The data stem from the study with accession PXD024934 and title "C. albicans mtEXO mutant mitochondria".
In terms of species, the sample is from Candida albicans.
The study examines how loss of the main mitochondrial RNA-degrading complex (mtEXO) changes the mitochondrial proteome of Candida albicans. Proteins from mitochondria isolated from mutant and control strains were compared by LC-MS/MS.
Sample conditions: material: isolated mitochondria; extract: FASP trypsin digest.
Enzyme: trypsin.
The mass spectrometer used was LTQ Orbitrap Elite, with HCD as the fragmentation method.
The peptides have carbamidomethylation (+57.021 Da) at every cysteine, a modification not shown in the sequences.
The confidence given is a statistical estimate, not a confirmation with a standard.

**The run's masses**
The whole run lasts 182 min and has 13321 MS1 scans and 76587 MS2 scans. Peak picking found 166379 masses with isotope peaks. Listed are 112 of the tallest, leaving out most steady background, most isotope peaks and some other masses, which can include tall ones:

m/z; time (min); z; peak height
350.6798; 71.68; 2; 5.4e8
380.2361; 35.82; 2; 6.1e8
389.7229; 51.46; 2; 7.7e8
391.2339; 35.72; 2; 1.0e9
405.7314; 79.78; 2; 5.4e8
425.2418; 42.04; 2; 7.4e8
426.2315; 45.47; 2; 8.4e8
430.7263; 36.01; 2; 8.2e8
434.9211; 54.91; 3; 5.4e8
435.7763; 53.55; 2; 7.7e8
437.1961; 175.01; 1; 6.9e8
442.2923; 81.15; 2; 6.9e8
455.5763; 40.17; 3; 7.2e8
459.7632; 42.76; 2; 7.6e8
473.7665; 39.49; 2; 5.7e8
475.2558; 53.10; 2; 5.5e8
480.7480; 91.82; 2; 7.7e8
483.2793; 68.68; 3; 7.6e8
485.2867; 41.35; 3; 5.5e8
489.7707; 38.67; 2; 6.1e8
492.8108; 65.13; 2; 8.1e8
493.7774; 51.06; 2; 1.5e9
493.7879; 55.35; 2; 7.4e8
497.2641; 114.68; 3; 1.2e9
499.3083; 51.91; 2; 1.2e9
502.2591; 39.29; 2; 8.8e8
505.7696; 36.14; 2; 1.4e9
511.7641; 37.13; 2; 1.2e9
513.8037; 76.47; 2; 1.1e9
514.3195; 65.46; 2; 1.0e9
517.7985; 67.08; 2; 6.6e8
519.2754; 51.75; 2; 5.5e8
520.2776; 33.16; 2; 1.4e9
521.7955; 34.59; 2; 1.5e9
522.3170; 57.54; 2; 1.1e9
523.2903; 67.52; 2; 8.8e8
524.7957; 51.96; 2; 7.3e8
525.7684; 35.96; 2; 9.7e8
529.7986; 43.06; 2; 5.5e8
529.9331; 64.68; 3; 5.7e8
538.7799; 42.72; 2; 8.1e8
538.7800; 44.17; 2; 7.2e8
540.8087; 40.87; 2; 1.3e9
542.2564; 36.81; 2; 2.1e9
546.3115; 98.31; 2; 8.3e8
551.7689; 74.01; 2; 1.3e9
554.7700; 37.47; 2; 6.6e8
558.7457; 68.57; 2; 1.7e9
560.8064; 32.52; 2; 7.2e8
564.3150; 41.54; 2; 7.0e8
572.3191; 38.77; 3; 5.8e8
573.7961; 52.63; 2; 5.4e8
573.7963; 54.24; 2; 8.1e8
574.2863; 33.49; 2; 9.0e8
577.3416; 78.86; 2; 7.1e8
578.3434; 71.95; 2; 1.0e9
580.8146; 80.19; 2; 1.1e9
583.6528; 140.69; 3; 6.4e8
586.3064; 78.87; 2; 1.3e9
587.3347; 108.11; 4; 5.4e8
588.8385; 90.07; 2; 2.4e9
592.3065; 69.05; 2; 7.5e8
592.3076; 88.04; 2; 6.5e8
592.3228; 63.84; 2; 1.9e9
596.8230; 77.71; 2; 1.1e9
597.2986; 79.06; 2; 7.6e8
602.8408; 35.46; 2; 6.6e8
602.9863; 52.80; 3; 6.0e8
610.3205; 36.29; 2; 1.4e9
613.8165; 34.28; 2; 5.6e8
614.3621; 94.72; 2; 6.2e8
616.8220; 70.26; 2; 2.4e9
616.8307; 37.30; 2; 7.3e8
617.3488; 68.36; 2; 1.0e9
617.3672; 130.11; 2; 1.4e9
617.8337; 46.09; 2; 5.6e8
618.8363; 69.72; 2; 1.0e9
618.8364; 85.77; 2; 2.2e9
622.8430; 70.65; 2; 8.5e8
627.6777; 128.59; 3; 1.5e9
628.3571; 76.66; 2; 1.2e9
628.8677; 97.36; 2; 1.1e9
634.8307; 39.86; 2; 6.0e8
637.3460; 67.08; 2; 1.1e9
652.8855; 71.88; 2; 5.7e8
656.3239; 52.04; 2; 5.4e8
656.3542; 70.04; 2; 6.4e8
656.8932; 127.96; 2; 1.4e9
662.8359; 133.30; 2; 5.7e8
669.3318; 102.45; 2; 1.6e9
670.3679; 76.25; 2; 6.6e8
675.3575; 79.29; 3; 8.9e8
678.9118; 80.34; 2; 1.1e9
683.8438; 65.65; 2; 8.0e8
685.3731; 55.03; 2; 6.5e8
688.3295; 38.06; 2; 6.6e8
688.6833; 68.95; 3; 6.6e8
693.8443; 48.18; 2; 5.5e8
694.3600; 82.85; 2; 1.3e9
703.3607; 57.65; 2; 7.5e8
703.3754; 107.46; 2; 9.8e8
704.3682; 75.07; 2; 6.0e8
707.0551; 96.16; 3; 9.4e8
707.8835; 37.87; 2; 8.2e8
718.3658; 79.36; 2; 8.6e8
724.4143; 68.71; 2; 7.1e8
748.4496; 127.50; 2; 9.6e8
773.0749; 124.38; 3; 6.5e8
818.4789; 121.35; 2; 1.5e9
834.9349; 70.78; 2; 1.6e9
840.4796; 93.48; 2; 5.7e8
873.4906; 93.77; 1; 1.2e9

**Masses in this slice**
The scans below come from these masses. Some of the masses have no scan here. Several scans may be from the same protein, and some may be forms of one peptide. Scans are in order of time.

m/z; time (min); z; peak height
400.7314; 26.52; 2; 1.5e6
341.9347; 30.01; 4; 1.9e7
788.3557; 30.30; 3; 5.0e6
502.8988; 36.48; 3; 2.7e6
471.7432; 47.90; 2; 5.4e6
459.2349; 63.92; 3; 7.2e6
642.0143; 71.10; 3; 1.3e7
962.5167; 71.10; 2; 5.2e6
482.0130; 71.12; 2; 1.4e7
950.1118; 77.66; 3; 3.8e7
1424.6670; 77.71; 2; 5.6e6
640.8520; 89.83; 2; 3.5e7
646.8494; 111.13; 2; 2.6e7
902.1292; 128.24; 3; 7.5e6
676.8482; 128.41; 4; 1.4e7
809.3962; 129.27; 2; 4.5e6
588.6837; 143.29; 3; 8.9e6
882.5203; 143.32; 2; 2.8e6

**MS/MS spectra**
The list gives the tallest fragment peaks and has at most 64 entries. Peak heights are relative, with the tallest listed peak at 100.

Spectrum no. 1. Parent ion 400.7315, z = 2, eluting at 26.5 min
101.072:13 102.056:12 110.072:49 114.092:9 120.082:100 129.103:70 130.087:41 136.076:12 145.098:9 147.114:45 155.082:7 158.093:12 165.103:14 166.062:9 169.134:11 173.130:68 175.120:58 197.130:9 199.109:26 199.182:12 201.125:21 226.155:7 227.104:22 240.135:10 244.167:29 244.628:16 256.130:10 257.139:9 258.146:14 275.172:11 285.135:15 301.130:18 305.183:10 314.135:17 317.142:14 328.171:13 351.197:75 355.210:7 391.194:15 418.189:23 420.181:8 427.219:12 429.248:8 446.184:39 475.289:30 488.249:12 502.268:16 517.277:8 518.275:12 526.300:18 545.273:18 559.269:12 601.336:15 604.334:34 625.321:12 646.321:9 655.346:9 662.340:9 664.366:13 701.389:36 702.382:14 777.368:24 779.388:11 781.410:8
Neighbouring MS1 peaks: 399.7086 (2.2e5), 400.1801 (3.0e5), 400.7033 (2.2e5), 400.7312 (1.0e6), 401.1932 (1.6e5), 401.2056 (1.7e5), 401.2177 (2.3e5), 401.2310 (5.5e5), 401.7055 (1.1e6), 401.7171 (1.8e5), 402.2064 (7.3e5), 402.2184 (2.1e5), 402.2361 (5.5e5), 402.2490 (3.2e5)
What each peak is:
- 147.114: y1
- 275.172: y2
- 475.289: y4
- 604.334: y5
- 701.389: y6
- 351.197: y6 2+
- 197.130: b2
- 129.103: y1-H2O
- 130.087: y1-NH3
- 258.146: y2-NH3
- 169.134: a2
- 314.135: internal PES
- 427.219: internal PESL
- 101.072: immonium Q
- 102.056: immonium E
Hits:
  VPESLQK, 98%
Protein: Alpha-1,4 glucan phosphorylase (GPH1, A0A1D8PQQ3)

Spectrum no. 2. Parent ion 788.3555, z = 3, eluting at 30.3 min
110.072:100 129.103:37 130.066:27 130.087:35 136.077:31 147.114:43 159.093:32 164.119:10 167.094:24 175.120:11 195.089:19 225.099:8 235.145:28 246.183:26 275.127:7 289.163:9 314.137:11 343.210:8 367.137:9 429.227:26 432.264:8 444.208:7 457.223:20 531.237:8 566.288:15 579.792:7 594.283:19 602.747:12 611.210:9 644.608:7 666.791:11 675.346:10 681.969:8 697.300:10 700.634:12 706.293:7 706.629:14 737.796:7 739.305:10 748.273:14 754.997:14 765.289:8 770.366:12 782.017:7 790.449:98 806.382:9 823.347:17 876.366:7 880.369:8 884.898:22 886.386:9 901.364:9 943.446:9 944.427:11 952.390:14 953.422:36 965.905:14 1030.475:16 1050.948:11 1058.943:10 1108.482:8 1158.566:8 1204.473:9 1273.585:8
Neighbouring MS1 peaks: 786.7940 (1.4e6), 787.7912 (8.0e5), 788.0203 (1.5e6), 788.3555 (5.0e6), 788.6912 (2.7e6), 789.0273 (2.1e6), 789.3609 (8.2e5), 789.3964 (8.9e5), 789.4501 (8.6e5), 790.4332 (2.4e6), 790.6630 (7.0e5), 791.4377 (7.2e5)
What each peak is:
- 147.114: y1
- 246.183: y2
- 432.264: y3
- 675.346: y5
- 806.382: y6
- 943.446: y7
- 1030.475: y8
- 1158.566: y9
- 579.792: y9 2+
- 1273.585: y10
- 770.366: y12 2+
- 884.898: y15 2+
- 953.422: y16 2+
- 754.997: y19 3+
- 457.223: b4
- 594.283: b5
- 823.347: b8
- 952.390: b9
- 1204.473: b11
- 602.747: b11 2+
- 666.791: b12 2+
- 901.364: b16 2+
- 965.905: b17 2+
- 1058.943: b18 2+
- 1108.482: b19 2+
- 129.103: y1-H2O
- 130.087: y1-NH3
- 876.366: y15-NH3 2+
- 944.427: y16-H2O 2+
- 235.145: a2
- 429.227: a4
- 566.288: a5
- 782.017: prec-H2O 3+
- 167.094: internal GH-CO
- 195.089: internal GH
- 225.099: internal SH
- 275.127: internal HH
- 367.137: internal HGGD
- 110.072: immonium H
- 136.077: immonium Y
- 159.093: immonium W
Hits:
  VYGHHGGDEHDKSHMNEWVK at M+1, 99%
Protein: Alpha-1,4 glucan phosphorylase (GPH1, A0A1D8PQQ3)

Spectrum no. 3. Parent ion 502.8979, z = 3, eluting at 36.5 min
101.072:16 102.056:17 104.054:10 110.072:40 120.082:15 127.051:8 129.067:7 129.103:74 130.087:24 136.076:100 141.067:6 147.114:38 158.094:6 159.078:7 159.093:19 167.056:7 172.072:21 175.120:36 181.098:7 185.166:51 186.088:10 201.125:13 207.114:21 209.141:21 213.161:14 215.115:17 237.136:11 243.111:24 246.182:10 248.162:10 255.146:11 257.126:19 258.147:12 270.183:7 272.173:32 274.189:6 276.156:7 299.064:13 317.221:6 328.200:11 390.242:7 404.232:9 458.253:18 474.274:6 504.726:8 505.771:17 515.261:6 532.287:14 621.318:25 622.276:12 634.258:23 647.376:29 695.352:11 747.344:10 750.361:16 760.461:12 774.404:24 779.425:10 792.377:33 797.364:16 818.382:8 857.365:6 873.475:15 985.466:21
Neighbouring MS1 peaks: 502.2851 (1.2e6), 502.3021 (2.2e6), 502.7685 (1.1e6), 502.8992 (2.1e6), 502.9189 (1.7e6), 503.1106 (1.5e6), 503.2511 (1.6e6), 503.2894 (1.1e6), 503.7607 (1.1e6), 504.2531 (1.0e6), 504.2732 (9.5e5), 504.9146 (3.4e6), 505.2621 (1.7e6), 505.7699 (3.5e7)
What each peak is:
- 147.114: y1
- 246.182: y2
- 129.103: y1-H2O
- 130.087: y1-NH3
- 207.114: a2
- 102.056: immonium E
- 110.072: immonium H
- 136.076: immonium Y
Hits:
  AYICHCTPEEVK, 25%
  QSTTATAEYDYEK, 5%
  none of these, 70%
Protein: glutamine--tRNA ligase (GLN4, A0A1D8PQM9), if the peptide is right

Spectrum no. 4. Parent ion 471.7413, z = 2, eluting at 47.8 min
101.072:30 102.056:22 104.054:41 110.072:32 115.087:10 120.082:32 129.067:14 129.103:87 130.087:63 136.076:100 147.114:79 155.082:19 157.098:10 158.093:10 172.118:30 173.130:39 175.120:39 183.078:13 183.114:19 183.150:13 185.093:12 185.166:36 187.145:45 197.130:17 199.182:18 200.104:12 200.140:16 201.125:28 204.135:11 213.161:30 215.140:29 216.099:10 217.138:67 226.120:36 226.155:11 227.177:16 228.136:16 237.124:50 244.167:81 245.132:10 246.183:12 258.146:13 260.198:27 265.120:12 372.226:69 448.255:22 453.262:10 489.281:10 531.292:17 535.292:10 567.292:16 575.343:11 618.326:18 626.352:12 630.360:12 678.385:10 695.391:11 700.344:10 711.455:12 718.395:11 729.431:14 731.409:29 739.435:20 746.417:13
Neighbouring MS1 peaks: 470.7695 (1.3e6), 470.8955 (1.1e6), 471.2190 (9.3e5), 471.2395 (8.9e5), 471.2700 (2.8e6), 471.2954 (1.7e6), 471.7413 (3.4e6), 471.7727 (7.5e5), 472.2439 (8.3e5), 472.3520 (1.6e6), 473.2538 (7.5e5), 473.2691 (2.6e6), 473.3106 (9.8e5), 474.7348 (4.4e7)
What each peak is:
- 147.114: y1
- 372.226: y3
- 535.292: y4
- 245.132: b2
- 129.103: y1-H2O
- 130.087: y1-NH3
- 258.146: y2-NH3
- 217.138: a2
- 101.072: immonium Q
- 104.054: immonium M
- 136.076: immonium Y
Hits:
  MLYYPQK, 50%
  none of these, 50%
Protein: Protein kinase domain-containing protein (CAALFM_CR07700WA, A0A1D8PTJ6), if the peptide is right

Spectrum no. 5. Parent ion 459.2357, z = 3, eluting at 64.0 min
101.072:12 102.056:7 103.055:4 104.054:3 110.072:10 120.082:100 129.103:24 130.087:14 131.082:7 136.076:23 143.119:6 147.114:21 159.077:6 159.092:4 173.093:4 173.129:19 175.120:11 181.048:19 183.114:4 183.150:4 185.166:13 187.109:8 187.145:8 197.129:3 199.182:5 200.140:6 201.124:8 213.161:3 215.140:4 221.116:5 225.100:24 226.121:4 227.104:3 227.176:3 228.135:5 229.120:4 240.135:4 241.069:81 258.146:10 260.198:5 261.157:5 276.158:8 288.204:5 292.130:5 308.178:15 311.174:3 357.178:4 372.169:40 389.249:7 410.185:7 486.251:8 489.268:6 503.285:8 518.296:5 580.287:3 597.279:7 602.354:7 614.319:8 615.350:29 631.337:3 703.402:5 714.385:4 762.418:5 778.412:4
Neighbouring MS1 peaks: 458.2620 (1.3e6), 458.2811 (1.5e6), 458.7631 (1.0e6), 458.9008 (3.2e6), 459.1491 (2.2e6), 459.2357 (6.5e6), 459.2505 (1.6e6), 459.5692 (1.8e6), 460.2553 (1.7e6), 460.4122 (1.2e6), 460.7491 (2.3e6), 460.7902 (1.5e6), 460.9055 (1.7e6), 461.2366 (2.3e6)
What each peak is:
- 147.114: y1
- 276.158: y2
- 503.285: y4
- 778.412: y6
- 225.100: b2
- 372.169: b3
- 597.279: b5
- 129.103: y1-H2O
- 130.087: y1-NH3
- 258.146: y2-H2O
- 614.319: y5-NH3
- 357.178: internal NIE
- 101.072: immonium Q
- 102.056: immonium E
- 110.072: immonium H
- 120.082: immonium F
Hits:
  SHFPQFQNIEK at M+1, 99%
Protein: Protein kinase domain-containing protein (CAALFM_CR07700WA, A0A1D8PTJ6)

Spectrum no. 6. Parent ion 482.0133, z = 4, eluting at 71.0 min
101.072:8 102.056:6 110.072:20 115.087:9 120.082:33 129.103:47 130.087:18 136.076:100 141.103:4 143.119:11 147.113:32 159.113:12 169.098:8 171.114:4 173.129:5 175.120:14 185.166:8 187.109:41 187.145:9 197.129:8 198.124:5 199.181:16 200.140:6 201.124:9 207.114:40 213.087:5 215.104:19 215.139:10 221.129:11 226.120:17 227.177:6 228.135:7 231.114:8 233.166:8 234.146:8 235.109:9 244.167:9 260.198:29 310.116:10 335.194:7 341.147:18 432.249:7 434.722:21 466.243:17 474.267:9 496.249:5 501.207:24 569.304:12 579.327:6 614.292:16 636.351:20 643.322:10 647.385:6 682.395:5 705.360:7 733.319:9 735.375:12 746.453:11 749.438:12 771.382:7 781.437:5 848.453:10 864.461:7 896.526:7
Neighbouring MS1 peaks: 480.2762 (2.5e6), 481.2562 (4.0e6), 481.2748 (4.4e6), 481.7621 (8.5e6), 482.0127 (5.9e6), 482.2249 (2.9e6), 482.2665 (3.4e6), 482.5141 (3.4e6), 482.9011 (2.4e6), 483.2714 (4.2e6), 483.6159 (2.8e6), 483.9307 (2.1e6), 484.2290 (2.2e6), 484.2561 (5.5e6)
What each peak is:
- 147.113: y1
- 260.198: y2
- 432.249: y4
- 569.304: y5
- 682.395: y6
- 228.135: y6 3+
- 896.526: y8
- 235.109: b2
- 129.103: y1-H2O
- 130.087: y1-NH3
- 207.114: a2
- 310.116: internal HGD
- 341.147: internal PQD
- 101.072: immonium Q
- 110.072: immonium H
- 136.076: immonium Y
Hits:
  YAPQDPDKLTLIHGDLK at M+1, 90%
Protein: Protein kinase domain-containing protein (CAALFM_CR07700WA, A0A1D8PTJ6)

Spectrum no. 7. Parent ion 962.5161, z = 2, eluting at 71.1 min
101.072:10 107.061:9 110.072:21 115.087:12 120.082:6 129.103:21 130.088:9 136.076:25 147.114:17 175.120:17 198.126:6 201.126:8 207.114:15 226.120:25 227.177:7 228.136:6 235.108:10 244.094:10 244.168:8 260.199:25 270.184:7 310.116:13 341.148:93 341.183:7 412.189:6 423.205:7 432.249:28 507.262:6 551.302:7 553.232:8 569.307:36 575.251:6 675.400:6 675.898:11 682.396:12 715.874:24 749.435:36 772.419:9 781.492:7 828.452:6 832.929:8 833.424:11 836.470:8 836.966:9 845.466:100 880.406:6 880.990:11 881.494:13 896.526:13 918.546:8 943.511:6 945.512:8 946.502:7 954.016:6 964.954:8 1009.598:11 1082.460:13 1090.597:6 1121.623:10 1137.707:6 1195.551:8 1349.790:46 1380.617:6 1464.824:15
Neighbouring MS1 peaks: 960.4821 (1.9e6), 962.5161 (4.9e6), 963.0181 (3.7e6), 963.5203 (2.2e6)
What each peak is:
- 147.114: y1
- 260.199: y2
- 432.249: y4
- 569.307: y5
- 682.396: y6
- 896.526: y8
- 1009.598: y9
- 1137.707: y10
- 1349.790: y12
- 675.400: y12 2+
- 1464.824: y13
- 845.466: y15 2+
- 880.990: y16 2+
- 235.108: b2
- 575.251: b5
- 832.929: b15 2+
- 129.103: y1-H2O
- 130.088: y1-NH3
- 551.302: y5-H2O
- 836.470: y15-H2O 2+
- 836.966: y15-NH3 2+
- 207.114: a2
- 954.016: prec-NH3 2+
- 198.126: internal PQ-CO
- 226.120: internal PQ
- 227.177: internal LI
- 244.094: internal QD
- 310.116: internal HGD
- 341.148: internal PQD
- 341.183: internal PDK
- 423.205: internal IHGD
- 553.232: internal PQDPD
- 101.072: immonium Q
- 110.072: immonium H
- 136.076: immonium Y
- 833.424: b15 2+ isotope
- 881.494: y16 2+ isotope
Hits:
  YAPQDPDKLTLIHGDLK, 99%
Protein: Protein kinase domain-containing protein (CAALFM_CR07700WA, A0A1D8PTJ6)

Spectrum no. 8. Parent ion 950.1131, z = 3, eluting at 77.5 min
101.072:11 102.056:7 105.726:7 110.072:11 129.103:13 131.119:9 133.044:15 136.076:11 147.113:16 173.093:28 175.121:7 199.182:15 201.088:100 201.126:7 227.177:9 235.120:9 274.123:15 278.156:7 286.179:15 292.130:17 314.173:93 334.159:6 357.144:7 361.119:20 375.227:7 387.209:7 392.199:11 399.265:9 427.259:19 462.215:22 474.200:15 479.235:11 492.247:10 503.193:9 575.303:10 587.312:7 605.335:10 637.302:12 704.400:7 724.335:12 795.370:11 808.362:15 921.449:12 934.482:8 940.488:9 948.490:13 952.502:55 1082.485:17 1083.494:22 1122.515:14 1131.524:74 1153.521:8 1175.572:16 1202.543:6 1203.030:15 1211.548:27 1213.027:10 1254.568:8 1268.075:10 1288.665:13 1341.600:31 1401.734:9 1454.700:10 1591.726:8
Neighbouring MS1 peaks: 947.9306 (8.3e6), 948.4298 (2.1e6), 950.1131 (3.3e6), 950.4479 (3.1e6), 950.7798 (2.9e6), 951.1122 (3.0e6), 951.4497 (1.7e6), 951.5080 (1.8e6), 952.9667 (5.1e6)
What each peak is:
- 147.113: y1
- 278.156: y2
- 392.199: y3
- 479.235: y4
- 637.302: y6
- 724.335: y7
- 795.370: y8
- 1082.485: y11
- 1153.521: y12
- 1254.568: y13
- 1341.600: y14
- 1454.700: y15
- 1131.524: y23 2+
- 1211.548: y24 2+
- 1268.075: y25 2+
- 201.088: b2
- 314.173: b3
- 427.259: b4
- 129.103: y1-H2O
- 1122.515: y23-H2O 2+
- 1202.543: y24-H2O 2+
- 1203.030: y24-NH3 2+
- 173.093: a2
- 286.179: a3
- 399.265: a4
- 199.182: internal II-CO
- 201.126: internal LS
- 227.177: internal II
- 274.123: internal IC
- 357.144: internal PGSD
- 387.209: internal IIC
- 102.056: immonium E
- 110.072: immonium H
- 133.044: immonium C(cam)
- 1083.494: y11 isotope
Hits:
  AEIICPGSDLSNHISTAGTEASGTSNMK, 99%
Protein: Alpha-1,4 glucan phosphorylase (GPH1, A0A1D8PQQ3)

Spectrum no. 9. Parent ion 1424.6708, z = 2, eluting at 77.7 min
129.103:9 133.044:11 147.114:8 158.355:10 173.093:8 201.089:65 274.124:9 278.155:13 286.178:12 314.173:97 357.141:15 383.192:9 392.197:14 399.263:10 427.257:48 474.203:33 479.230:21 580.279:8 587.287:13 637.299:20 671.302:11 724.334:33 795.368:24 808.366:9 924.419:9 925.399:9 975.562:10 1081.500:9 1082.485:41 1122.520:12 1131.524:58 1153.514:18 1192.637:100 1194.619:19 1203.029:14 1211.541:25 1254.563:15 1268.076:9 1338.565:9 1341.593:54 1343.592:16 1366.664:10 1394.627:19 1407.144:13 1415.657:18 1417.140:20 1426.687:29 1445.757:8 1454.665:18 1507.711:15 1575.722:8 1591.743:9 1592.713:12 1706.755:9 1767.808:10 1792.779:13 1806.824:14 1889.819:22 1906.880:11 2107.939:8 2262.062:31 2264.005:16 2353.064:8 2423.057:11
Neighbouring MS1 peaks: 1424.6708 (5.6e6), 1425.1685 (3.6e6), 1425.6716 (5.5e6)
The same neutral mass as scan 8, in a different charge state and at about the same time. The peaks in common include scan 8's y8, y11, y12, y13, y14, y23 2+, y24 2+ and y25 2+.
What each peak is:
- 147.114: y1
- 278.155: y2
- 392.197: y3
- 479.230: y4
- 580.279: y5
- 637.299: y6
- 724.334: y7
- 795.368: y8
- 924.419: y9
- 1082.485: y11
- 1153.514: y12
- 1254.563: y13
- 1341.593: y14
- 671.302: y14 2+
- 1454.665: y15
- 1591.743: y16
- 2107.939: y21
- 2262.062: y23
- 1131.524: y23 2+
- 1211.541: y24 2+
- 1268.076: y25 2+
- 201.089: b2
- 314.173: b3
- 427.257: b4
- 587.287: b5
- 1394.627: b13
- 1507.711: b14
- 129.103: y1-H2O
- 1122.520: y23-H2O 2+
- 1203.029: y24-NH3 2+
- 925.399: b9-H2O
- 1806.824: b18-NH3
- 1906.880: b19-H2O
- 2353.064: b24-NH3
- 173.093: a2
- 286.178: a3
- 399.263: a4
- 1415.657: prec-H2O 2+
- 274.124: internal IC
- 357.141: internal PGSD
- 133.044: immonium C(cam)
Hits:
  AEIICPGSDLSNHISTAGTEASGTSNMK, 99%
Protein: Alpha-1,4 glucan phosphorylase (GPH1, A0A1D8PQQ3)

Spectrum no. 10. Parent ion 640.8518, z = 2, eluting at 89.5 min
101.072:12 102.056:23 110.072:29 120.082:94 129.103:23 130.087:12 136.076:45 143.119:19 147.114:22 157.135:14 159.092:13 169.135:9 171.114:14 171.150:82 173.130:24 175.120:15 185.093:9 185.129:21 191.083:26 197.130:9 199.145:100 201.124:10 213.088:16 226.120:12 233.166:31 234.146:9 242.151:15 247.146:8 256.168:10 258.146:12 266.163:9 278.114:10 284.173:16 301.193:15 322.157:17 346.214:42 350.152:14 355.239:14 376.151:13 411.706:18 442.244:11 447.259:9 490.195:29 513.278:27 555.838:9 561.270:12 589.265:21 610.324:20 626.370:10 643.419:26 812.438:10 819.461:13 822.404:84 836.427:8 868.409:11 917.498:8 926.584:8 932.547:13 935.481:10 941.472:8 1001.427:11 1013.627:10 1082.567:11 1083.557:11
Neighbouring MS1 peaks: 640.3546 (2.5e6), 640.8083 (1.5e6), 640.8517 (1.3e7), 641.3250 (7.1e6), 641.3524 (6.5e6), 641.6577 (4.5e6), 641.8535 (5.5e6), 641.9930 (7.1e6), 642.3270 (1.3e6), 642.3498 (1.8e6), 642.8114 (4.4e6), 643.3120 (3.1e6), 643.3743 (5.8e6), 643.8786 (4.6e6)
What each peak is:
- 147.114: y1
- 234.146: y2
- 447.259: y4
- 610.324: y5
- 822.404: y7
- 411.706: y7 2+
- 935.481: y8
- 1082.567: y9
- 199.145: b2
- 346.214: b3
- 129.103: y1-H2O
- 130.087: y1-NH3
- 171.150: a2
- 185.093: internal PD-CO
- 213.088: internal PD
- 247.146: internal VF
- 278.114: internal YN
- 376.151: internal PDY
- 490.195: internal PDYN
- 589.265: internal PDYNV
- 120.082: immonium F
- 136.076: immonium Y
Hits:
  VVFIPDYNVSK, 99%
Protein: Alpha-1,4 glucan phosphorylase (GPH1, A0A1D8PQQ3)

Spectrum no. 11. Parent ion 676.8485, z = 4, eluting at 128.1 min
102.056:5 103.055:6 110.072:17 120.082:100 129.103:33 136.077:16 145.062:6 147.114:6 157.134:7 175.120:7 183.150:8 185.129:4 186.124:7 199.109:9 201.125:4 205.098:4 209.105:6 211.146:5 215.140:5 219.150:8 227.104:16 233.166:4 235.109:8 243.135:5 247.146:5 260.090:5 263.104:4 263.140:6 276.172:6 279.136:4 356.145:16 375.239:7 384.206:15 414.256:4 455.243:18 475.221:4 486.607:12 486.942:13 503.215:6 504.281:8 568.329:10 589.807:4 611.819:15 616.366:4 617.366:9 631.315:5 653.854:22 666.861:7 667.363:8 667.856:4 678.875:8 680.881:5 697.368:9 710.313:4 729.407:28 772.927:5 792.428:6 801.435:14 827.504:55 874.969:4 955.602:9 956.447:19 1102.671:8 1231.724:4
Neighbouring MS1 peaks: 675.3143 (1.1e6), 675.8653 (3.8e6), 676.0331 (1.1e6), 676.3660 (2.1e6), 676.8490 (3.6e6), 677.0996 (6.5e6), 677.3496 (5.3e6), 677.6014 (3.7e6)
What each peak is:
- 175.120: y1
- 375.239: y3
- 504.281: y4
- 617.366: y5
- 827.504: y7
- 414.256: y7 2+
- 955.602: y8
- 1102.671: y9
- 1231.724: y10
- 616.366: y10 2+
- 680.881: y11 2+
- 729.407: y12 2+
- 486.607: y12 3+
- 772.927: y13 2+
- 801.435: y14 2+
- 874.969: y15 2+
- 247.146: b2
- 384.206: b3
- 455.243: b4
- 568.329: b5
- 697.368: b6
- 956.447: b9
- 792.428: y14-H2O 2+
- 219.150: a2
- 145.062: internal SG
- 157.134: internal AI-CO
- 183.150: internal PL-CO
- 185.129: internal AI
- 199.109: internal PE-CO
- 201.125: internal SI
- 205.098: internal FG
- 209.105: internal HA
- 211.146: internal PL
- 215.140: internal IE-CO
- 227.104: internal PE
- 235.109: internal DF-CO
- 243.135: internal IE
- 260.090: internal SGD
- 263.104: internal DF
- 276.172: internal FK
- 356.145: internal PEE
- 503.215: internal PEEF
- 631.315: internal PEEFK
- 102.056: immonium E
- 110.072: immonium H
- 120.082: immonium F
- 486.942: y12 3+ isotope
Hits:
  VFHAIESGDFGSPEEFKPLIESIR, 99%
Protein: Alpha-1,4 glucan phosphorylase (GPH1, A0A1D8PQQ3)

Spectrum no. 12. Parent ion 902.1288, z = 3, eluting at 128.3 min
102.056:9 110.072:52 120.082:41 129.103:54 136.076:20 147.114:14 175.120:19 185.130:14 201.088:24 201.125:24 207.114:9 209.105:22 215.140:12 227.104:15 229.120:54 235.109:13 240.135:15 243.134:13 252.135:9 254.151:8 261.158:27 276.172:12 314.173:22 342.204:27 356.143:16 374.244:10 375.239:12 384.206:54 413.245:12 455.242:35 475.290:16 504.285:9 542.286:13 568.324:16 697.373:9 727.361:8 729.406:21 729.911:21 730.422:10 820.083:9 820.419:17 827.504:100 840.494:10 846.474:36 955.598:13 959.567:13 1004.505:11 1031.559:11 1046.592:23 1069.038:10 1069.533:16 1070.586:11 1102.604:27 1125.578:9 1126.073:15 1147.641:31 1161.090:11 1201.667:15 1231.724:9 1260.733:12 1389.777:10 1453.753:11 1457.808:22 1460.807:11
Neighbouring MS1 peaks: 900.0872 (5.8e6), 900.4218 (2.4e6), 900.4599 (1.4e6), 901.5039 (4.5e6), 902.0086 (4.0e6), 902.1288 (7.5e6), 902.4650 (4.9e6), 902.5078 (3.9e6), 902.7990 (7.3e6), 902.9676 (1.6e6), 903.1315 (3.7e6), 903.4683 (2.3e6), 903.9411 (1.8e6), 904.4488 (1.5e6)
Same neutral mass as scan 11, in a different charge state and at about the same time. Recurring here: that scan's b6, y1, y3, y4, y7, y8, y10 and y12 2+.
What each peak is:
- 175.120: y1
- 375.239: y3
- 504.285: y4
- 827.504: y7
- 955.598: y8
- 1231.724: y10
- 1457.808: y12
- 729.406: y12 2+
- 1004.505: y18 2+
- 1069.038: y19 2+
- 1125.578: y20 2+
- 1161.090: y21 2+
- 820.083: y22 3+
- 384.206: b3
- 455.242: b4
- 568.324: b5
- 697.373: b6
- 314.173: internal AIE
- 102.056: immonium E
- 110.072: immonium H
- 120.082: immonium F
- 729.911: y12 2+ isotope
- 820.419: y22 3+ isotope
- 1069.533: y19 2+ isotope
- 1126.073: y20 2+ isotope
Hits:
  VFHAIESGDFGSPEEFKPLIESIR, 90%
Protein: Alpha-1,4 glucan phosphorylase (GPH1, A0A1D8PQQ3)

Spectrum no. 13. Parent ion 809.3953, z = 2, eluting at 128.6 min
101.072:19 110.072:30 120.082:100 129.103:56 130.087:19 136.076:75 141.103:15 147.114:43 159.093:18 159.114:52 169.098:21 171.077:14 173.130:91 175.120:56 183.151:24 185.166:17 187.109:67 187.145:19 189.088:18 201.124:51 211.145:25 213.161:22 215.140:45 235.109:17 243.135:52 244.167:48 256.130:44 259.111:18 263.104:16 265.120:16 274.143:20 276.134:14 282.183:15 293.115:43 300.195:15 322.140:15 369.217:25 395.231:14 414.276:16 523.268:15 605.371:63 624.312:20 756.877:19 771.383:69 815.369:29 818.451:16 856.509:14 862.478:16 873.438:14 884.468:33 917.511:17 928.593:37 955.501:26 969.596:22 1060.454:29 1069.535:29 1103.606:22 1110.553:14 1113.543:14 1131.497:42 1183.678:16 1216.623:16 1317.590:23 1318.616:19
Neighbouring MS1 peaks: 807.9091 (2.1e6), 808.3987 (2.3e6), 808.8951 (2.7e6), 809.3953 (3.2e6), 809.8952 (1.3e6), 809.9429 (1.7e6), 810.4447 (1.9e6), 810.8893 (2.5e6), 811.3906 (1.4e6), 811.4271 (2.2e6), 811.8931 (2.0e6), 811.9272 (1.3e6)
What each peak is:
- 175.120: y1
- 815.369: y7
- 1060.454: y9
- 1131.497: y10
- 1317.590: y12
- 187.109: b2
- 300.195: b3
- 756.877: y14-NH3 2+
- 169.098: b2-H2O
- 282.183: b3-H2O
- 369.217: b4-H2O
- 159.114: a2
- 322.140: internal FSS
- 120.082: immonium F
Hits:
  SVLSVANMGFFSSDR at M+1, 90%
Protein: Alpha-1,4 glucan phosphorylase (GPH1, A0A1D8PQQ3)

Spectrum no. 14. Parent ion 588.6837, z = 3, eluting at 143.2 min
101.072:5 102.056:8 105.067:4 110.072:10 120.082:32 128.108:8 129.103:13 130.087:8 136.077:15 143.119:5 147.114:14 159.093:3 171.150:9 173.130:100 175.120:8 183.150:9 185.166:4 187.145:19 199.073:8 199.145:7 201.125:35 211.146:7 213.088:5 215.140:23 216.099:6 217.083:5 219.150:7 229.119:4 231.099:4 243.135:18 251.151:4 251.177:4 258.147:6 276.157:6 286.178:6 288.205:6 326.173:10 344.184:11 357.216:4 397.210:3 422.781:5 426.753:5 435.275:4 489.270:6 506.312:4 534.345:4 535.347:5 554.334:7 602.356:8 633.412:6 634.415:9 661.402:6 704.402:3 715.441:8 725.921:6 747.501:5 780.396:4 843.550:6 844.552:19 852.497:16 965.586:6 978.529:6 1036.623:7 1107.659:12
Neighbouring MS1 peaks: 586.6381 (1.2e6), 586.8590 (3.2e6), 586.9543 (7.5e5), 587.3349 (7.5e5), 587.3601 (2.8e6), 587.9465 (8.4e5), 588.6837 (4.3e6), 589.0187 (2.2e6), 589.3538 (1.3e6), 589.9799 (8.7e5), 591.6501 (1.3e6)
What each peak is:
- 147.114: y1
- 276.157: y2
- 489.270: y4
- 602.356: y5
- 715.441: y6
- 852.497: y7
- 426.753: y7 2+
- 965.586: y8
- 1036.623: y9
- 1107.659: y10
- 554.334: y10 2+
- 661.402: y12 2+
- 725.921: y13 2+
- 201.125: b2
- 129.103: y1-H2O
- 130.087: y1-NH3
- 258.147: y2-H2O
- 357.216: y3-H2O
- 173.130: a2
- 187.145: internal TI-CO
- 213.088: internal ET-H2O
- 215.140: internal TI
- 229.119: internal VE
- 231.099: internal ET
- 243.135: internal IE
- 251.151: internal IH
- 286.178: internal TIA
- 326.173: internal IET-H2O
- 344.184: internal IET
- 435.275: internal AIHL
- 102.056: immonium E
- 110.072: immonium H
Hits:
  SIIETIAAIHLLNVEK, 99%
Protein: Protein kinase domain-containing protein (CAALFM_CR07700WA, A0A1D8PTJ6)

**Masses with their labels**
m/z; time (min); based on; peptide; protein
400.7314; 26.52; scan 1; VPESLQK; GPH1
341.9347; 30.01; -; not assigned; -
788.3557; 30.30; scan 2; VYGHHGGDEHDKSHMNEWVK at M+1; GPH1
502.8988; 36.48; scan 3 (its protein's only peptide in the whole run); AYICHCTPEEVK (only a guess); GLN4, if the peptide is right (rests on one peptide)
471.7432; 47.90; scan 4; MLYYPQK (uncertain); Protein kinase domain-containing protein (A0A1D8PTJ6), if the peptide is right
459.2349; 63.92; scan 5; SHFPQFQNIEK at M+1; Protein kinase domain-containing protein (A0A1D8PTJ6)
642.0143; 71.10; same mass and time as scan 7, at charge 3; YAPQDPDKLTLIHGDLK; Protein kinase domain-containing protein (A0A1D8PTJ6)
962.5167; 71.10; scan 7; YAPQDPDKLTLIHGDLK; Protein kinase domain-containing protein (A0A1D8PTJ6)
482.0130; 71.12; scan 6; YAPQDPDKLTLIHGDLK at M+1; Protein kinase domain-containing protein (A0A1D8PTJ6)
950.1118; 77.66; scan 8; AEIICPGSDLSNHISTAGTEASGTSNMK; GPH1
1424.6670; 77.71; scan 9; AEIICPGSDLSNHISTAGTEASGTSNMK; GPH1
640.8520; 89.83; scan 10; VVFIPDYNVSK; GPH1
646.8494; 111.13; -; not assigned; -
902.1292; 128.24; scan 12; VFHAIESGDFGSPEEFKPLIESIR; GPH1
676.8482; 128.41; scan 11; VFHAIESGDFGSPEEFKPLIESIR; GPH1
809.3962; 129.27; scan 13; SVLSVANMGFFSSDR at M+1; GPH1
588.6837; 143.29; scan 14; SIIETIAAIHLLNVEK; Protein kinase domain-containing protein (A0A1D8PTJ6)
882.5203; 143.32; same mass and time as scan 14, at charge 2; SIIETIAAIHLLNVEK; Protein kinase domain-containing protein (A0A1D8PTJ6)

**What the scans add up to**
- Scans 1, 2, 8, 9, 10, 11, 12 and 13: 6 peptides of Alpha-1,4 glucan phosphorylase (GPH1, A0A1D8PQQ3). These scans cover residues 703-741, 793-823, 848-867 and 869-883 of its 900 residues.
- Scans 5, 6, 7 and 14: 3 peptides of Protein kinase domain-containing protein (CAALFM_CR07700WA, A0A1D8PTJ6). These scans cover residues 161-176, 184-194 and 235-251 of its 403 residues. Scan 4 may belong here too.